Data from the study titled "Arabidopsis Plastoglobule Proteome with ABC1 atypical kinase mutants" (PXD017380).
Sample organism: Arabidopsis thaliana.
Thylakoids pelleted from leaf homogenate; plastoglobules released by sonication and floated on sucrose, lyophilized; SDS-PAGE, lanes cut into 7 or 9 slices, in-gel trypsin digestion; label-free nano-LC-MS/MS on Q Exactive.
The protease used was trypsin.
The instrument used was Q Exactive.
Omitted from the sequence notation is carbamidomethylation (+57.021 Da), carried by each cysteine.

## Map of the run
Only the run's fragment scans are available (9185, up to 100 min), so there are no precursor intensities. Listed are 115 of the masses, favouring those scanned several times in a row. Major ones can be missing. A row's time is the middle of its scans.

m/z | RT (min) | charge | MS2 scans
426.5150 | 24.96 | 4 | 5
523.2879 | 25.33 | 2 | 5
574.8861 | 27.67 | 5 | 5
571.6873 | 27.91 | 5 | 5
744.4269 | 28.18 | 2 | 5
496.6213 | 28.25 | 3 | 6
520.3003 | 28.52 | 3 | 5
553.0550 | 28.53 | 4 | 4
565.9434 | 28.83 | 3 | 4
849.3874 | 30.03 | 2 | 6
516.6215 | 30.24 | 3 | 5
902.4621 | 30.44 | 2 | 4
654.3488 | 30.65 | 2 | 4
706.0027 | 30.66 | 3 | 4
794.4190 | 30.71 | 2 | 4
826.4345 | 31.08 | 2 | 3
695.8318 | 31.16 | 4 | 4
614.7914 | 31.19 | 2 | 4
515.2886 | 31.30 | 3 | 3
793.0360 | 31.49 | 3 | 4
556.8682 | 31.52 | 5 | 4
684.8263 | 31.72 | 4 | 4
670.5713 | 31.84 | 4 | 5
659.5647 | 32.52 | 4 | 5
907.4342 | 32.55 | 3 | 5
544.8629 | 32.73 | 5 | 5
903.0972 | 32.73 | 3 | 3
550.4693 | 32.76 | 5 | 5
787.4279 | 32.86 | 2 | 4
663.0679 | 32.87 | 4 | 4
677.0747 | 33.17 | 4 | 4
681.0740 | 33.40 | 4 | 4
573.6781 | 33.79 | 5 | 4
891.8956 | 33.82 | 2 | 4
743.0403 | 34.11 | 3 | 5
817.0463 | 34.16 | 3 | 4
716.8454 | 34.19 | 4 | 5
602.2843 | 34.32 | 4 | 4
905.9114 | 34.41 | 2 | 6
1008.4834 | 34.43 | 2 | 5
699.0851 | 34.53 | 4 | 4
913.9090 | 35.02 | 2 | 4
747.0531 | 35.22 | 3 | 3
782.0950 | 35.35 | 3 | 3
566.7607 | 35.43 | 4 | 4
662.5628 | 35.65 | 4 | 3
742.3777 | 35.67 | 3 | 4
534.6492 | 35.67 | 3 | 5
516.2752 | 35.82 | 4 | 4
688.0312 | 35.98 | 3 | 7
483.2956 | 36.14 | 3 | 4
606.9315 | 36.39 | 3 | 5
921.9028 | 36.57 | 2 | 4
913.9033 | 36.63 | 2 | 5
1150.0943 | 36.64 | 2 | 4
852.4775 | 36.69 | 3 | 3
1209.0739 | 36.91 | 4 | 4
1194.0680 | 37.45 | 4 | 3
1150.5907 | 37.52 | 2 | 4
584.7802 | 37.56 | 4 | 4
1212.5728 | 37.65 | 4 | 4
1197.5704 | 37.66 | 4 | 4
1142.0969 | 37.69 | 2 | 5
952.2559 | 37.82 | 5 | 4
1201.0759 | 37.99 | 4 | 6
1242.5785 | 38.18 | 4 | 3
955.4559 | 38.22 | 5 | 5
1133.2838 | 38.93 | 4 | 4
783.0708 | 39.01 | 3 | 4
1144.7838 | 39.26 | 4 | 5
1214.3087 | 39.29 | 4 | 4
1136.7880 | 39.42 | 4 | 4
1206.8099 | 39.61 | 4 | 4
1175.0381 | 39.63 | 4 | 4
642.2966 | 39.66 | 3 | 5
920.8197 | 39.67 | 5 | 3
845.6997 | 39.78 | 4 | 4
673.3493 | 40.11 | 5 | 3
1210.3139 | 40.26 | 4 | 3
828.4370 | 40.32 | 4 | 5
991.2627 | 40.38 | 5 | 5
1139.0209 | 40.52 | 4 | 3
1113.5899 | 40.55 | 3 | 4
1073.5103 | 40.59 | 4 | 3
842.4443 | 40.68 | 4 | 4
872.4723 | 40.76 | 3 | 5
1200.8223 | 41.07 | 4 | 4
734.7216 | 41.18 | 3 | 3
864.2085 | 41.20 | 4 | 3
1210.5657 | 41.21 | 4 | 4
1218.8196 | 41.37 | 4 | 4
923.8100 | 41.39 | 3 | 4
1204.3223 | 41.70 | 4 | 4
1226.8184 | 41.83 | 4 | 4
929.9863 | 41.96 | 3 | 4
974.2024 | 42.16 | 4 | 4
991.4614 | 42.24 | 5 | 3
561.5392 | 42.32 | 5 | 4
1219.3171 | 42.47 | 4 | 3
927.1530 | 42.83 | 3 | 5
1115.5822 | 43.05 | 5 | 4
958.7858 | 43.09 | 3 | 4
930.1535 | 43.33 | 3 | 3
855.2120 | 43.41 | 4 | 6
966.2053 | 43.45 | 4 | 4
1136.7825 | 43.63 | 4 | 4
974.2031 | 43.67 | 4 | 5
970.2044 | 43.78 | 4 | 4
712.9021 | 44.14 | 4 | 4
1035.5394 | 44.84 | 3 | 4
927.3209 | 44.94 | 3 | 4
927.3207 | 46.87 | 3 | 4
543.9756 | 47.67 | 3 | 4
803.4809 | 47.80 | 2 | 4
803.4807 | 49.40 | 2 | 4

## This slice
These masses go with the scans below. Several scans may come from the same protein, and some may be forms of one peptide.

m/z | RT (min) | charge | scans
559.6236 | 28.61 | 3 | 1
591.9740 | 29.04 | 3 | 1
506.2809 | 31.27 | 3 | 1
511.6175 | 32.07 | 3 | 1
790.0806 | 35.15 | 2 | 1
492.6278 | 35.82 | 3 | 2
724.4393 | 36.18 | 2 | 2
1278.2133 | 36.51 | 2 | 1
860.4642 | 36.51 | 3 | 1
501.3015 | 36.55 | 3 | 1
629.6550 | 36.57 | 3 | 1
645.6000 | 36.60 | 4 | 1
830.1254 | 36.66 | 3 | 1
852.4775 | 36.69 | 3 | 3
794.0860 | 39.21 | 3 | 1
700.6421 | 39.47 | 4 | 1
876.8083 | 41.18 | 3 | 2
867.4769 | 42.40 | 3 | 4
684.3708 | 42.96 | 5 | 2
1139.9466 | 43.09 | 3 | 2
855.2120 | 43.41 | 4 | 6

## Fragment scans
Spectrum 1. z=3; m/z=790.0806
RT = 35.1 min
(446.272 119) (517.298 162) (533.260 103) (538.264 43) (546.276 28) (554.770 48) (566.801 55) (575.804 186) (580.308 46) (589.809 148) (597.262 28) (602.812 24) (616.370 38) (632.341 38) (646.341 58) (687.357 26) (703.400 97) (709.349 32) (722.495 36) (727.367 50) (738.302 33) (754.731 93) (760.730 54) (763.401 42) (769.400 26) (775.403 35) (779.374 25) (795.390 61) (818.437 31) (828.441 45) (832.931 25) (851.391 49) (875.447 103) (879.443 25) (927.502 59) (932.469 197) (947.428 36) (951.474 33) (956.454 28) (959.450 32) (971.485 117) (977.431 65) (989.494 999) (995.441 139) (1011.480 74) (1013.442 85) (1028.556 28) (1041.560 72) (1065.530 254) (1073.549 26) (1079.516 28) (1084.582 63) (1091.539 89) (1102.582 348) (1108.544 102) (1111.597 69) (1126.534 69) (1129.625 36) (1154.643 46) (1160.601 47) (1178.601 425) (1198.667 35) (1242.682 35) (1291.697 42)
Rank 1: unknown

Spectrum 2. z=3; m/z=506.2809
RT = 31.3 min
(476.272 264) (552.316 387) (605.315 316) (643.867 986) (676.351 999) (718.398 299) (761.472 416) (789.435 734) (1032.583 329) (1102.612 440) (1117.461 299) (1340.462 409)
Rank 1: TEAIANKLAELSEK, probability 0.90
Source protein: Phosphoglycerate kinase 1, chloroplastic (PGK1, Q9LD57)
Matched peaks: 476.272 [y4] | 605.315 [y5] | 643.867 [y12^2] | 676.351 [y6] | 789.435 [y7] | 1102.612 [y10]

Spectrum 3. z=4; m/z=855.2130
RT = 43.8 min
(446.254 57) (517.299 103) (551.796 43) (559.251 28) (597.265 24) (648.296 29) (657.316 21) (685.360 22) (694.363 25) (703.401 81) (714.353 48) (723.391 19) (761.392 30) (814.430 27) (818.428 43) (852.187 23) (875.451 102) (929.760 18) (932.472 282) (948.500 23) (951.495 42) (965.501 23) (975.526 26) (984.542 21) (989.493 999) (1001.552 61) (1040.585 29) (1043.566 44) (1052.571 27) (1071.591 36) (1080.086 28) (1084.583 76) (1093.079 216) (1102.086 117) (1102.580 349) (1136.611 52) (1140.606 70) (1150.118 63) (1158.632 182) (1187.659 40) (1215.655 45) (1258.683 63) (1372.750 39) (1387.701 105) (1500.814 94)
Rank 1: FAAGTEAIANKLAELSEKGVTTIIGGGDSVAAVEK, probability 0.99
Source protein: Phosphoglycerate kinase 1, chloroplastic (PGK1, Q9LD57)
Matched peaks: 517.299 [y5] | 551.796 [y12^2] | 559.251 [b6-18] | 648.296 [b7] | 685.360 [b14-18^2] | 694.363 [b14^2] | 703.401 [y7] | 761.392 [b8] | 818.428 [y8] | 875.451 [y9] | 932.472 [y10] | 951.495 [b19^2] | 989.493 [y11] | 1043.566 [y32^3] | 1084.583 [y12-18] | 1093.079 [b22-18^2] | 1102.086 [b22^2] | 1102.580 [y12] | 1150.118 [b23-17^2] | 1158.632 [b23^2] | 1187.659 [b12] | 1215.655 [y13] | 1258.683 [b13] | 1500.814 [b15]

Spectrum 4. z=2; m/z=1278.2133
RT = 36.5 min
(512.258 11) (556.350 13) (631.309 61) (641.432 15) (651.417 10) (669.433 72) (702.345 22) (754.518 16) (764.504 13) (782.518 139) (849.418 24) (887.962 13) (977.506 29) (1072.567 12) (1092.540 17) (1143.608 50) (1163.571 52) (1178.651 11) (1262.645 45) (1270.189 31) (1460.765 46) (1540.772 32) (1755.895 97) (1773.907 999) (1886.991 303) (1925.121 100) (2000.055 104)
Rank 1: AKGVSLLLPTDVVVADKFAPDANSK, probability 0.99
Source protein: Phosphoglycerate kinase 1, chloroplastic (PGK1, Q9LD57)
Matched peaks: 556.350 [b6] | 631.309 [y6] | 651.417 [b7-18] | 669.433 [b7] | 702.345 [y7] | 754.518 [a8] | 764.504 [b8-18] | 782.518 [b8] | 849.418 [y8] | 977.506 [y9] | 1092.540 [y10] | 1163.571 [y11] | 1178.651 [y23^2] | 1262.645 [y12] | 1460.765 [y14] | 1755.895 [y17-18] | 1773.907 [y17] | 1886.991 [y18] | 1925.121 [b19] | 2000.055 [y19]

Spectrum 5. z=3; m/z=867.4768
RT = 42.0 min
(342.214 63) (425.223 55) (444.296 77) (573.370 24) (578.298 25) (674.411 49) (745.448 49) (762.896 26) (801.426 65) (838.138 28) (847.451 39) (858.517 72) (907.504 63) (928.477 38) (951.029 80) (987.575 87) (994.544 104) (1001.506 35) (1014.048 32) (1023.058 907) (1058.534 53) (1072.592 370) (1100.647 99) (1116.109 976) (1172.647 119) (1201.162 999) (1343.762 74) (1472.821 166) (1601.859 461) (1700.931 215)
Rank 1: AQGLSVGSSLVEEDKLELATELLAK, probability 0.99
Source protein: Phosphoglycerate kinase 1, chloroplastic (PGK1, Q9LD57)
Matched peaks: 573.370 [y5] | 674.411 [y6] | 745.448 [y7] | 801.426 [y14^2] | 858.517 [y8] | 907.504 [y16^2] | 928.477 [b18^2] | 951.029 [y17^2] | 987.575 [y9] | 994.544 [y18^2] | 1014.048 [y19-18^2] | 1023.058 [y19^2] | 1072.592 [y20^2] | 1100.647 [y10] | 1116.109 [y21^2] | 1172.647 [y22^2] | 1201.162 [y23^2] | 1343.762 [y12] | 1472.821 [y13] | 1601.859 [y14] | 1700.931 [y15]

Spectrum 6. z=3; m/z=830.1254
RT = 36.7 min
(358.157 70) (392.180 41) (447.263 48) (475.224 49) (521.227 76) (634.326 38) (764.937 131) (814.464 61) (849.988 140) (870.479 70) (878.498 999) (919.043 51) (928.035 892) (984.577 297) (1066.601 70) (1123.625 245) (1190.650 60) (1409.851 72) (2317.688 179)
Rank 1: ELDYLVGAVSNPKRPFAAIVGGSK, probability 0.90
Source protein: Phosphoglycerate kinase 1, chloroplastic (PGK1, Q9LD57) (or a close relative)
Matched peaks: 358.157 [b3] | 392.180 [int(LDY)] | 447.263 [y5] | 521.227 [b4] | 764.937 [y15^2] | 814.464 [y16^2] | 849.988 [y17^2] | 878.498 [y18^2] | 928.035 [y19^2] | 984.577 [y20^2] | 1123.625 [y22^2]

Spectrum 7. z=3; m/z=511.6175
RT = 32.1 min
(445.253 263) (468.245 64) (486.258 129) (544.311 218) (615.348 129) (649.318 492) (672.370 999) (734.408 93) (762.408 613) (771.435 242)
Rank 1: KELDYLVGAVSNPK, probability 0.90
Source protein: Phosphoglycerate kinase 1, chloroplastic (PGK1, Q9LD57) (or a close relative)
Matched peaks: 468.245 [b4-18] | 486.258 [b4] | 544.311 [y5] | 615.348 [y6] | 649.318 [b5] | 672.370 [y7] | 734.408 [a6] | 762.408 [b6] | 771.435 [y8]

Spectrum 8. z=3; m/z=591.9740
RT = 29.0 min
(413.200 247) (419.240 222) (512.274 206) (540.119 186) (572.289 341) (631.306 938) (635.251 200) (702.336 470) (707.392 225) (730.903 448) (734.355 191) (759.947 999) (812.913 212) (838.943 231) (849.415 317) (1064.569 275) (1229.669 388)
Compared with scan 4, the neutral mass is about 781.51 Da lighter. The peaks in common include that scan's y6, y7 and y8.
Rank 1: PTDVVVADKFAPDANSK, probability 0.90
Source protein: Phosphoglycerate kinase 1, chloroplastic (PGK1, Q9LD57)
Matched peaks: 413.200 [b4] | 512.274 [b5] | 631.306 [y6] | 702.336 [y7] | 730.903 [y14^2] | 838.943 [y16^2] | 849.415 [y8]

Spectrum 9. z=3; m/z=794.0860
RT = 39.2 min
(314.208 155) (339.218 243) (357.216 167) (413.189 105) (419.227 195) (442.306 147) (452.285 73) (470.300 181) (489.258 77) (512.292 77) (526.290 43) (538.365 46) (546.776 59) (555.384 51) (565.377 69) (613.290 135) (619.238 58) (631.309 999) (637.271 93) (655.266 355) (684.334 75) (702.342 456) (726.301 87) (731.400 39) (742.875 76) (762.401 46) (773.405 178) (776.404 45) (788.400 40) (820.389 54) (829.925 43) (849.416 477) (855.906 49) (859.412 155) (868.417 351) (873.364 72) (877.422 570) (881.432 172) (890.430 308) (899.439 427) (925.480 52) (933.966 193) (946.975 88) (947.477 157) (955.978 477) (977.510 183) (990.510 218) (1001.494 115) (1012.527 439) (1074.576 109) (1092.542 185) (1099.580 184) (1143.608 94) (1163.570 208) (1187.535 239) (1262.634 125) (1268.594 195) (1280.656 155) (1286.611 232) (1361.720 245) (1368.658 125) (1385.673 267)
Compared with scan 4, this peptide measures about 175.18 Da lighter. Shared peaks include that scan's y6, y7, y8, y9, y10, y11 and y12.
Rank 1: GVSLLLPTDVVVADKFAPDANSK and an aluminium ion in place of three protons (+23.958 Da), position not fixed by the fragments, probability 0.90
Source protein: Phosphoglycerate kinase 1, chloroplastic (PGK1, Q9LD57)
Matched peaks: 314.208 [int(SLL)] | 357.216 [b4] | 419.227 [y4] | 442.306 [a5] | 452.285 [b5-18] | 470.300 [b5] | 489.258 [y9^2] | 546.776 [y10^2] | 565.377 [b6-18] | 613.290 [y6-18] | 631.309 [y6] | 684.334 [y7-18] | 702.342 [y7] | 788.400 [prec-17^3] | 849.416 [y8] | 890.430 [y17-18^2] | 899.439 [y17^2] | 946.975 [y18-18^2] | 947.477 [y18-17^2] | 955.978 [y18^2] | 977.510 [y9] | 1012.527 [y19^2] | 1092.542 [y10] | 1163.570 [y11] | 1262.634 [y12] | 1361.720 [y13]

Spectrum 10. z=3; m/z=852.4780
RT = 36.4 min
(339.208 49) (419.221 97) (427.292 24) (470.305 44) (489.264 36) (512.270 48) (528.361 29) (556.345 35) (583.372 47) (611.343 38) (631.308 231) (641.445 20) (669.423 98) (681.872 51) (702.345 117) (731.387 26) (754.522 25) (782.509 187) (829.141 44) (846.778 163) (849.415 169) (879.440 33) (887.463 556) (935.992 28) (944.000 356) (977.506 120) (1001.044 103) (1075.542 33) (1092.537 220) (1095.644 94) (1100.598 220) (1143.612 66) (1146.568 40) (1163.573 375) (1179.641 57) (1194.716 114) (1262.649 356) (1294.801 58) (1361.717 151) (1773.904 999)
Same neutral mass as scan 4, at another charge and at about the same time. The peaks in common include that scan's y6, y7, y8, y9, y10, y11, y12 and y17.
Rank 1: AKGVSLLLPTDVVVADKFAPDANSK, probability 0.99
Source protein: Phosphoglycerate kinase 1, chloroplastic (PGK1, Q9LD57)
Matched peaks: 339.208 [b4-17] | 419.221 [y4] | 427.292 [int(SLLL)] | 489.264 [y9^2] | 512.270 [int(PTDVV)] | 556.345 [b6] | 611.343 [int(PTDVVV)] | 631.308 [y6] | 669.423 [b7] | 702.345 [y7] | 754.522 [a8] | 782.509 [b8] | 849.415 [y8] | 887.463 [y17^2] | 944.000 [y18^2] | 977.506 [y9] | 1092.537 [y10] | 1095.644 [b11] | 1100.598 [y21^2] | 1163.573 [y11] | 1194.716 [b12] | 1262.649 [y12] | 1361.717 [y13] | 1773.904 [y17]

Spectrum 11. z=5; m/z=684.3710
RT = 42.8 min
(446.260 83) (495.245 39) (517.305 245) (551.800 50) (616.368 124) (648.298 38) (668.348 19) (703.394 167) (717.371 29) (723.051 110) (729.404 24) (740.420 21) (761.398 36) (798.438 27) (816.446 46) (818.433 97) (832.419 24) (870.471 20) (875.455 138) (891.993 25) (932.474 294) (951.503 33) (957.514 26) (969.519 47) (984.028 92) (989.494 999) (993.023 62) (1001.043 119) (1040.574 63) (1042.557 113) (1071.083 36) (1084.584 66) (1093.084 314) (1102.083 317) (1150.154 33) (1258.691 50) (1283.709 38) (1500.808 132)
Same neutral mass as scan 3, in a different charge state. Recurring here: that scan's b22^2, y5, y7, y8, y9, y10, y11 and y12^2.
Rank 1: FAAGTEAIANKLAELSEKGVTTIIGGGDSVAAVEK, probability 0.90
Source protein: Phosphoglycerate kinase 1, chloroplastic (PGK1, Q9LD57)
Matched peaks: 446.260 [y4] | 495.245 [y11^2] | 517.305 [y5] | 551.800 [y12^2] | 616.368 [y6] | 648.298 [b7] | 703.394 [y7] | 818.433 [y8] | 832.419 [b9] | 875.455 [y9] | 932.474 [y10] | 951.503 [b19^2] | 989.494 [y11] | 1001.043 [b20^2] | 1042.557 [b21-18^2] | 1084.584 [y12-18] | 1093.084 [b22-18^2] | 1102.083 [b22^2] | 1258.691 [b13] | 1500.808 [b15]

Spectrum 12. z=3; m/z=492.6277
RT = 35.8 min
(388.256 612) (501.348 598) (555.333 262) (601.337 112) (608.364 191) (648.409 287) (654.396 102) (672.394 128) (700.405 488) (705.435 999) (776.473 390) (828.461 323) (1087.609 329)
Rank 1: FLKPS(fo)VAGFLLQK, probability 0.85 / something else, probability 0.15
Source protein: Phosphoglycerate kinase 1, chloroplastic (PGK1, Q9LD57) (or a close relative)
Matched peaks: 388.256 [y3] | 501.348 [y4] | 601.337 [b5] | 608.364 [y11^2] | 648.409 [y5] | 700.405 [b6] | 705.435 [y6] | 776.473 [y7] | 828.461 [b8] | 1087.609 [y10]

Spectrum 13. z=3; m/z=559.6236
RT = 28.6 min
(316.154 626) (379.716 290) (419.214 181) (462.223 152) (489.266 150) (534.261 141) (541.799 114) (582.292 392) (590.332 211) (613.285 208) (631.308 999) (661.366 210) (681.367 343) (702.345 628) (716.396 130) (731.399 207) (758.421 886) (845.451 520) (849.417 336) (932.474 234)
Against scan 8, this peptide measures about 97.05 Da lighter. Recurring here: scan 8's y6, y7 and y8. Moved by the same mass: that scan's b4 to 316.154 (b3 here).
Rank 1: TDVVVADKFAPDANSK, probability 0.90
Source protein: Phosphoglycerate kinase 1, chloroplastic (PGK1, Q9LD57)
Matched peaks: 316.154 [b3] | 489.266 [y9^2] | 534.261 [y5] | 582.292 [y11^2] | 613.285 [y6-18] | 631.308 [y6] | 681.367 [y13^2] | 702.345 [y7] | 849.417 [y8]

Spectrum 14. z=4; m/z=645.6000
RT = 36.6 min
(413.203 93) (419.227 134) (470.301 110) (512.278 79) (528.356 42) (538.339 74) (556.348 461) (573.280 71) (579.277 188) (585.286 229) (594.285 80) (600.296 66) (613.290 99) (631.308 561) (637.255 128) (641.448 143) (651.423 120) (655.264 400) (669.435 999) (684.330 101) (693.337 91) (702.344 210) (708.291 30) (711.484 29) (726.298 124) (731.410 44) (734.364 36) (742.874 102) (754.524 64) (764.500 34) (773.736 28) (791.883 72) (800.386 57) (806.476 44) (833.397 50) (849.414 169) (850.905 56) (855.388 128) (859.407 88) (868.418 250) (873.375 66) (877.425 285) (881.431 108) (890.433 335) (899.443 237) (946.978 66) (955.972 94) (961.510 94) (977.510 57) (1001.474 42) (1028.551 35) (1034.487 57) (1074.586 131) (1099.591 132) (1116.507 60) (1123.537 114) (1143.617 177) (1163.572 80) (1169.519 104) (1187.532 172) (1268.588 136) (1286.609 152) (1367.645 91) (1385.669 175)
Compared with scan 10, this peptide measures about 23.96 Da heavier. Recurring here: that scan's b6, b7, y4, y6, y7, y8 and y9. Shifted by that mass, divided by the ion's charge: that scan's y11 to 1187.532, y12 to 1286.609, y13 to 1385.669, y17^2 to 899.443, y18^2 to 955.972.
Rank 1: AKGVSLLLPTDVVVADKFAPDANSK plus an aluminium ion in place of three protons (+23.958 Da), site not determined, probability 0.90
Source protein: Phosphoglycerate kinase 1, chloroplastic (PGK1, Q9LD57)
Matched peaks: 413.203 [int(PTDV)] | 419.227 [y4] | 528.356 [a6] | 538.339 [b6-18] | 556.348 [b6] | 613.290 [y6-18] | 631.308 [y6] | 651.423 [b7-18] | 669.435 [b7] | 684.330 [y7-18] | 693.337 [y13^2] | 702.344 [y7] | 734.364 [y14-17^2] | 742.874 [y14^2] | 764.500 [b8-18] | 800.386 [y15^2] | 849.414 [y8] | 850.905 [y16^2] | 890.433 [y17-18^2] | 899.443 [y17^2] | 946.978 [y18-18^2] | 955.972 [y18^2] | 977.510 [y9] | 1169.519 [y11-18] | 1187.532 [y11] | 1268.588 [y12-18] | 1286.609 [y12] | 1367.645 [y13-18] | 1385.669 [y13]

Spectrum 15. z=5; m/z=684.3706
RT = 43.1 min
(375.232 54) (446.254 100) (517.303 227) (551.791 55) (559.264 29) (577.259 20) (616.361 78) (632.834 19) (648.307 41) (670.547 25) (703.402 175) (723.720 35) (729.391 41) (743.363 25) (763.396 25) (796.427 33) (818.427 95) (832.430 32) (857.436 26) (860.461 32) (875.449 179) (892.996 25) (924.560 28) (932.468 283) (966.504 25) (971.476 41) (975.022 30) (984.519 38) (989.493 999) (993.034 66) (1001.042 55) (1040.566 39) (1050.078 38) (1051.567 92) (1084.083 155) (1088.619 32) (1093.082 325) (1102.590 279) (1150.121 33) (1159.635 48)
Same precursor as scan 11 and at about the same time. Recurring here: scan 11's y5, y6, y7, y8, y9, y10, y11 and y12^2.
Rank 1: FAAGTEAIANKLAELSEKGVTTIIGGGDSVAAVEK, probability 0.90
Source protein: Phosphoglycerate kinase 1, chloroplastic (PGK1, Q9LD57)
Matched peaks: 446.254 [y4] | 517.303 [y5] | 551.791 [y12^2] | 577.259 [b6] | 616.361 [y6] | 648.307 [b7] | 703.402 [y7] | 743.363 [b8-18] | 818.427 [y8] | 832.430 [b9] | 857.436 [y9-18] | 875.449 [y9] | 932.468 [y10] | 971.476 [y11-18] | 989.493 [y11] | 1001.042 [b20^2] | 1051.567 [b21^2] | 1093.082 [b22-18^2] | 1102.590 [y12] | 1150.121 [b23-17^2]

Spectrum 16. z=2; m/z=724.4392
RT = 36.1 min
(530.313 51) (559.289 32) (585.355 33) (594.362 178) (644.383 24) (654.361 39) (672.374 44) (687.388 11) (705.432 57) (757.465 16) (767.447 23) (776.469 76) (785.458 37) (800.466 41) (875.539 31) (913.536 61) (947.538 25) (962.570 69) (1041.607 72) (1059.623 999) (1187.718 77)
Against scan 12, this peptide measures about 28.00 Da lighter. Shared peaks include that scan's y6 and y7. Shifted by that mass, divided by the ion's charge: scan 12's b8 to 800.466, y10 to 1059.623, y11^2 to 594.362.
Rank 1: FLKPSVAGFLLQK, probability 0.99
Source protein: Phosphoglycerate kinase 1, chloroplastic (PGK1, Q9LD57) (or a close relative)
Matched peaks: 530.313 [y10^2] | 559.289 [int(PSVAGF)] | 585.355 [y11-18^2] | 594.362 [y11^2] | 705.432 [y6] | 776.469 [y7] | 800.466 [b8] | 875.539 [y8] | 947.538 [b9] | 962.570 [y9] | 1041.607 [y10-18] | 1059.623 [y10] | 1187.718 [y11]

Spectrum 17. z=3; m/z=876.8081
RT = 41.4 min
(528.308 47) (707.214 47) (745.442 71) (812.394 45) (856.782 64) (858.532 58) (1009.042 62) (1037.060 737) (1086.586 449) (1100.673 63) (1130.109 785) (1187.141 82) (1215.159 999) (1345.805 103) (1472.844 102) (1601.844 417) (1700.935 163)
Rank 1: AQGLSVGS(fo)SLVEEDKLELATELLAK, probability 0.20 / AQGLSVGSS(fo)LVEEDKLELATELLAK, probability 0.20 / something else, probability 0.60
These differ only in where the modification sits.
Source protein: Phosphoglycerate kinase 1, chloroplastic (PGK1, Q9LD57), if the peptide is right
Matched peaks for the first candidate: 745.442 [y7] | 858.532 [y8] | 1037.060 [y19^2] | 1086.586 [y20^2] | 1100.673 [y10] | 1130.109 [y21^2] | 1215.159 [y23^2] | 1472.844 [y13] | 1601.844 [y14] | 1700.935 [y15]

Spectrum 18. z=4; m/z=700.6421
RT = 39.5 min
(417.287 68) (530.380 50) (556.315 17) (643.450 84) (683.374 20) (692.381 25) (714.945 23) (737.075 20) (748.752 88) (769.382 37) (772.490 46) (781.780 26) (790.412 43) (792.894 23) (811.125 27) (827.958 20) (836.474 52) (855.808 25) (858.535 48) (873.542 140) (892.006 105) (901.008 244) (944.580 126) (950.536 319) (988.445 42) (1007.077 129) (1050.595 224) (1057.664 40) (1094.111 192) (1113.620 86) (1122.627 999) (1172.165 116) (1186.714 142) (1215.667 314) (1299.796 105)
Compared with scan 5, the neutral mass is about 199.13 Da heavier. Moved by the same mass: that scan's y5 to 772.490 (y7 here), y6 to 873.542 (y8 here), y7 to 944.580 (y9 here), y8 to 1057.664 (y10 here), y9 to 1186.714 (y11 here).
Rank 1: AQGLSVGSSLVEEDKLELATELLAKAK, probability 0.99
Source protein: Phosphoglycerate kinase 1, chloroplastic (PGK1, Q9LD57)
Matched peaks: 417.287 [y4] | 556.315 [b6] | 643.450 [y6] | 748.752 [y21^3] | 769.382 [b9-18] | 772.490 [y7] | 781.780 [y22^3] | 827.958 [y15-17^2] | 836.474 [y15^2] | 873.542 [y8] | 892.006 [y16-18^2] | 901.008 [y16^2] | 944.580 [y9] | 950.536 [y17^2] | 1007.077 [y18^2] | 1050.595 [y19^2] | 1057.664 [y10] | 1094.111 [y20^2] | 1113.620 [y21-18^2] | 1122.627 [y21^2] | 1172.165 [y22^2] | 1186.714 [y11] | 1215.667 [y23^2] | 1299.796 [y12]

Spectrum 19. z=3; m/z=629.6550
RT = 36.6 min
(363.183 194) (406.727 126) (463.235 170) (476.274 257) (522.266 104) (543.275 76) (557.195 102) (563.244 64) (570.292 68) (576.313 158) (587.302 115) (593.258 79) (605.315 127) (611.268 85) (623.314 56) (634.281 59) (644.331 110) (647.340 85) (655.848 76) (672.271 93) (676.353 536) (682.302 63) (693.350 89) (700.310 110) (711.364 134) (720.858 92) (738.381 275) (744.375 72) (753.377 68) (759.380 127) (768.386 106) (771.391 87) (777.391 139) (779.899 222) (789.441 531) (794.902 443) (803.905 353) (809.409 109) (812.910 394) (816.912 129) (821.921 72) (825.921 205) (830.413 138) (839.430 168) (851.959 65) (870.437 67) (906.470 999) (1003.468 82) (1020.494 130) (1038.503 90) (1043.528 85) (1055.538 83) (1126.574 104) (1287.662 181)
Rank 1: unidentified

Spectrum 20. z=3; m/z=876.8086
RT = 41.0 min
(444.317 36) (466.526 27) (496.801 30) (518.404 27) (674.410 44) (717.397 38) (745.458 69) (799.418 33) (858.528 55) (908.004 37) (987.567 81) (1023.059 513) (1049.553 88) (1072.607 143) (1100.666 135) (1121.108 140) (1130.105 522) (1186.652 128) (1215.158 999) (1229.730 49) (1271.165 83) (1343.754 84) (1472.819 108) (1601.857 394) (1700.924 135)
Against scan 5, this peptide measures about 28.00 Da heavier. Recurring here: that scan's y9, y10, y12, y13, y14, y15, y19^2 and y20^2. Shifted by that mass, divided by the ion's charge: that scan's y21^2 to 1130.105, y22^2 to 1186.652, y23^2 to 1215.158.
Rank 1: AQGLS(fo)VGSSLVEEDKLELATELLAK, probability 0.90
Source protein: Phosphoglycerate kinase 1, chloroplastic (PGK1, Q9LD57)
Matched peaks: 444.317 [y4] | 674.410 [y6] | 745.458 [y7] | 858.528 [y8] | 987.567 [y9] | 1023.059 [y19^2] | 1072.607 [y20^2] | 1100.666 [y10] | 1121.108 [y21-18^2] | 1130.105 [y21^2] | 1186.652 [y22^2] | 1215.158 [y23^2] | 1343.754 [y12] | 1472.819 [y13] | 1601.857 [y14] | 1700.924 [y15]

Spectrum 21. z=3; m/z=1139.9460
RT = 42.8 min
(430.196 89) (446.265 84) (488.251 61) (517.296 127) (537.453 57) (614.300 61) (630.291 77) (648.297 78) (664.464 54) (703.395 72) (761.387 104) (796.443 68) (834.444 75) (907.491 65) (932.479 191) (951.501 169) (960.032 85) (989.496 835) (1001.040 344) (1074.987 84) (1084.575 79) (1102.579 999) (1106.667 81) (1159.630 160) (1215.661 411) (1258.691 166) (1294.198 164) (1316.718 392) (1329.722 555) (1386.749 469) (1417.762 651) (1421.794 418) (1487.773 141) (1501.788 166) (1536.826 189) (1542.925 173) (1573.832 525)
The same neutral mass as scan 15, in a different charge state and at about the same time. The peaks in common include scan 15's b7, b20^2, y4, y5, y7, y10, y11 and y12.
Rank 1: FAAGTEAIANKLAELSEKGVTTIIGGGDSVAAVEK, probability 0.90
Source protein: Phosphoglycerate kinase 1, chloroplastic (PGK1, Q9LD57)
Matched peaks: 446.265 [y4] | 517.296 [y5] | 630.291 [b7-18] | 648.297 [b7] | 703.395 [y7] | 761.387 [b8] | 907.491 [y19-17^2] | 932.479 [y10] | 951.501 [b19^2] | 989.496 [y11] | 1001.040 [b20^2] | 1084.575 [y12-18] | 1102.579 [y12] | 1215.661 [y13] | 1258.691 [b13] | 1316.718 [y14] | 1417.762 [y15] | 1573.832 [y17]

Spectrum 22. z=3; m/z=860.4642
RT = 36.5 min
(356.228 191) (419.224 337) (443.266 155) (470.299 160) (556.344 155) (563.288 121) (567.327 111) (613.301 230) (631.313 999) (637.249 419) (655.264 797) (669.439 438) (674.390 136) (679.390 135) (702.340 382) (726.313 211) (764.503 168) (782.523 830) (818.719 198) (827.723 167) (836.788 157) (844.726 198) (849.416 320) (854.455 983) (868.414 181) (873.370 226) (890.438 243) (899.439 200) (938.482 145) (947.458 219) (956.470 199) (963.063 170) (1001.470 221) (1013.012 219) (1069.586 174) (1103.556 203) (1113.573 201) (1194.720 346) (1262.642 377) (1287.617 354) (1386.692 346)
Rank 1: AKGVSLLLPTDVVVADKFAPDANSK with an aluminium ion in place of three protons (+23.958 Da) (unlocalised), probability 0.40 / something else, probability 0.60
Source protein: Phosphoglycerate kinase 1, chloroplastic (PGK1, Q9LD57), if the peptide is right
Matched peaks: 356.228 [b4] | 419.224 [y4] | 443.266 [b5] | 556.344 [b6] | 637.249 [y6-18] | 655.264 [y6] | 669.439 [b7] | 726.313 [y7] | 764.503 [b8-18] | 782.523 [b8] | 836.788 [y24^3] | 854.455 [prec-18^3] | 873.370 [y8] | 890.438 [y17-18^2] | 899.439 [y17^2] | 947.458 [y18-17^2] | 963.063 [b19^2] | 1001.470 [y9] | 1103.556 [y21-18^2] | 1194.720 [b12]

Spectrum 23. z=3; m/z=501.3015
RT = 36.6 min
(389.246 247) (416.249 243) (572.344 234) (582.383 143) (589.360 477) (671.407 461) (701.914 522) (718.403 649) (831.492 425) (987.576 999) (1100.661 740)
Rank 1: VSSKIGVIESLLEK, probability 0.99
Source protein: Phosphoglycerate kinase 1, chloroplastic (PGK1, Q9LD57) (or a close relative)
Matched peaks: 389.246 [y3] | 416.249 [y7^2] | 572.344 [b6] | 589.360 [y5] | 671.407 [b7] | 701.914 [y13^2] | 718.403 [y6] | 831.492 [y7] | 987.576 [y9] | 1100.661 [y10]

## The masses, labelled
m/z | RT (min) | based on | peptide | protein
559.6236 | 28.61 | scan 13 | TDVVVADKFAPDANSK | PGK1
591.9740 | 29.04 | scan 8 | PTDVVVADKFAPDANSK | PGK1
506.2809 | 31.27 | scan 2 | TEAIANKLAELSEK | PGK1
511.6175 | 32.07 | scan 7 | KELDYLVGAVSNPK | PGK1 (or a close relative)
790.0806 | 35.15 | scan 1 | not assigned | -
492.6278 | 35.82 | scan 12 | FLKPS(fo)VAGFLLQK | PGK1 (or a close relative)
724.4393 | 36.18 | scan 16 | FLKPSVAGFLLQK | PGK1 (or a close relative)
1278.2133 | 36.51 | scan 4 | AKGVSLLLPTDVVVADKFAPDANSK | PGK1
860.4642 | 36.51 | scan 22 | AKGVSLLLPTDVVVADKFAPDANSK, carrying an aluminium ion in place of three protons (+23.958 Da) at an undetermined site (only a guess) | PGK1, if the peptide is right
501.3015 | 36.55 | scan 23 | VSSKIGVIESLLEK | PGK1 (or a close relative)
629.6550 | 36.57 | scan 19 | not assigned | -
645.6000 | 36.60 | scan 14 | AKGVSLLLPTDVVVADKFAPDANSK, carrying an aluminium ion in place of three protons (+23.958 Da) at an undetermined site | PGK1
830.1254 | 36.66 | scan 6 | ELDYLVGAVSNPKRPFAAIVGGSK | PGK1 (or a close relative)
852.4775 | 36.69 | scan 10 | AKGVSLLLPTDVVVADKFAPDANSK | PGK1
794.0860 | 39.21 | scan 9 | GVSLLLPTDVVVADKFAPDANSK with an aluminium ion in place of three protons (+23.958 Da); the site is not settled | PGK1
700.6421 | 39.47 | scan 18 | AQGLSVGSSLVEEDKLELATELLAKAK | PGK1
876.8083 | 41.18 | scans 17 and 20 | AQGLS(fo)VGSSLVEEDKLELATELLAK | PGK1
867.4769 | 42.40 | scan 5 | AQGLSVGSSLVEEDKLELATELLAK | PGK1
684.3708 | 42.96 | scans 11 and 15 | FAAGTEAIANKLAELSEKGVTTIIGGGDSVAAVEK | PGK1
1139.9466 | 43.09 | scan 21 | FAAGTEAIANKLAELSEKGVTTIIGGGDSVAAVEK | PGK1
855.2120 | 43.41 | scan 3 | FAAGTEAIANKLAELSEKGVTTIIGGGDSVAAVEK | PGK1

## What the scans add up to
- Scans 2, 3, 4, 5, 6, 7, 8, 9, 10, 11, 12, 13, 14, 15, 16, 18, 20, 21 and 23: 12 peptides of Phosphoglycerate kinase 1, chloroplastic (PGK1, Q9LD57). These scans cover residues 241-291, 308-359 and 407-441 of its 481 residues. 4 of the peptides could also come from a close relative. Scans 17 and 22 may belong here too.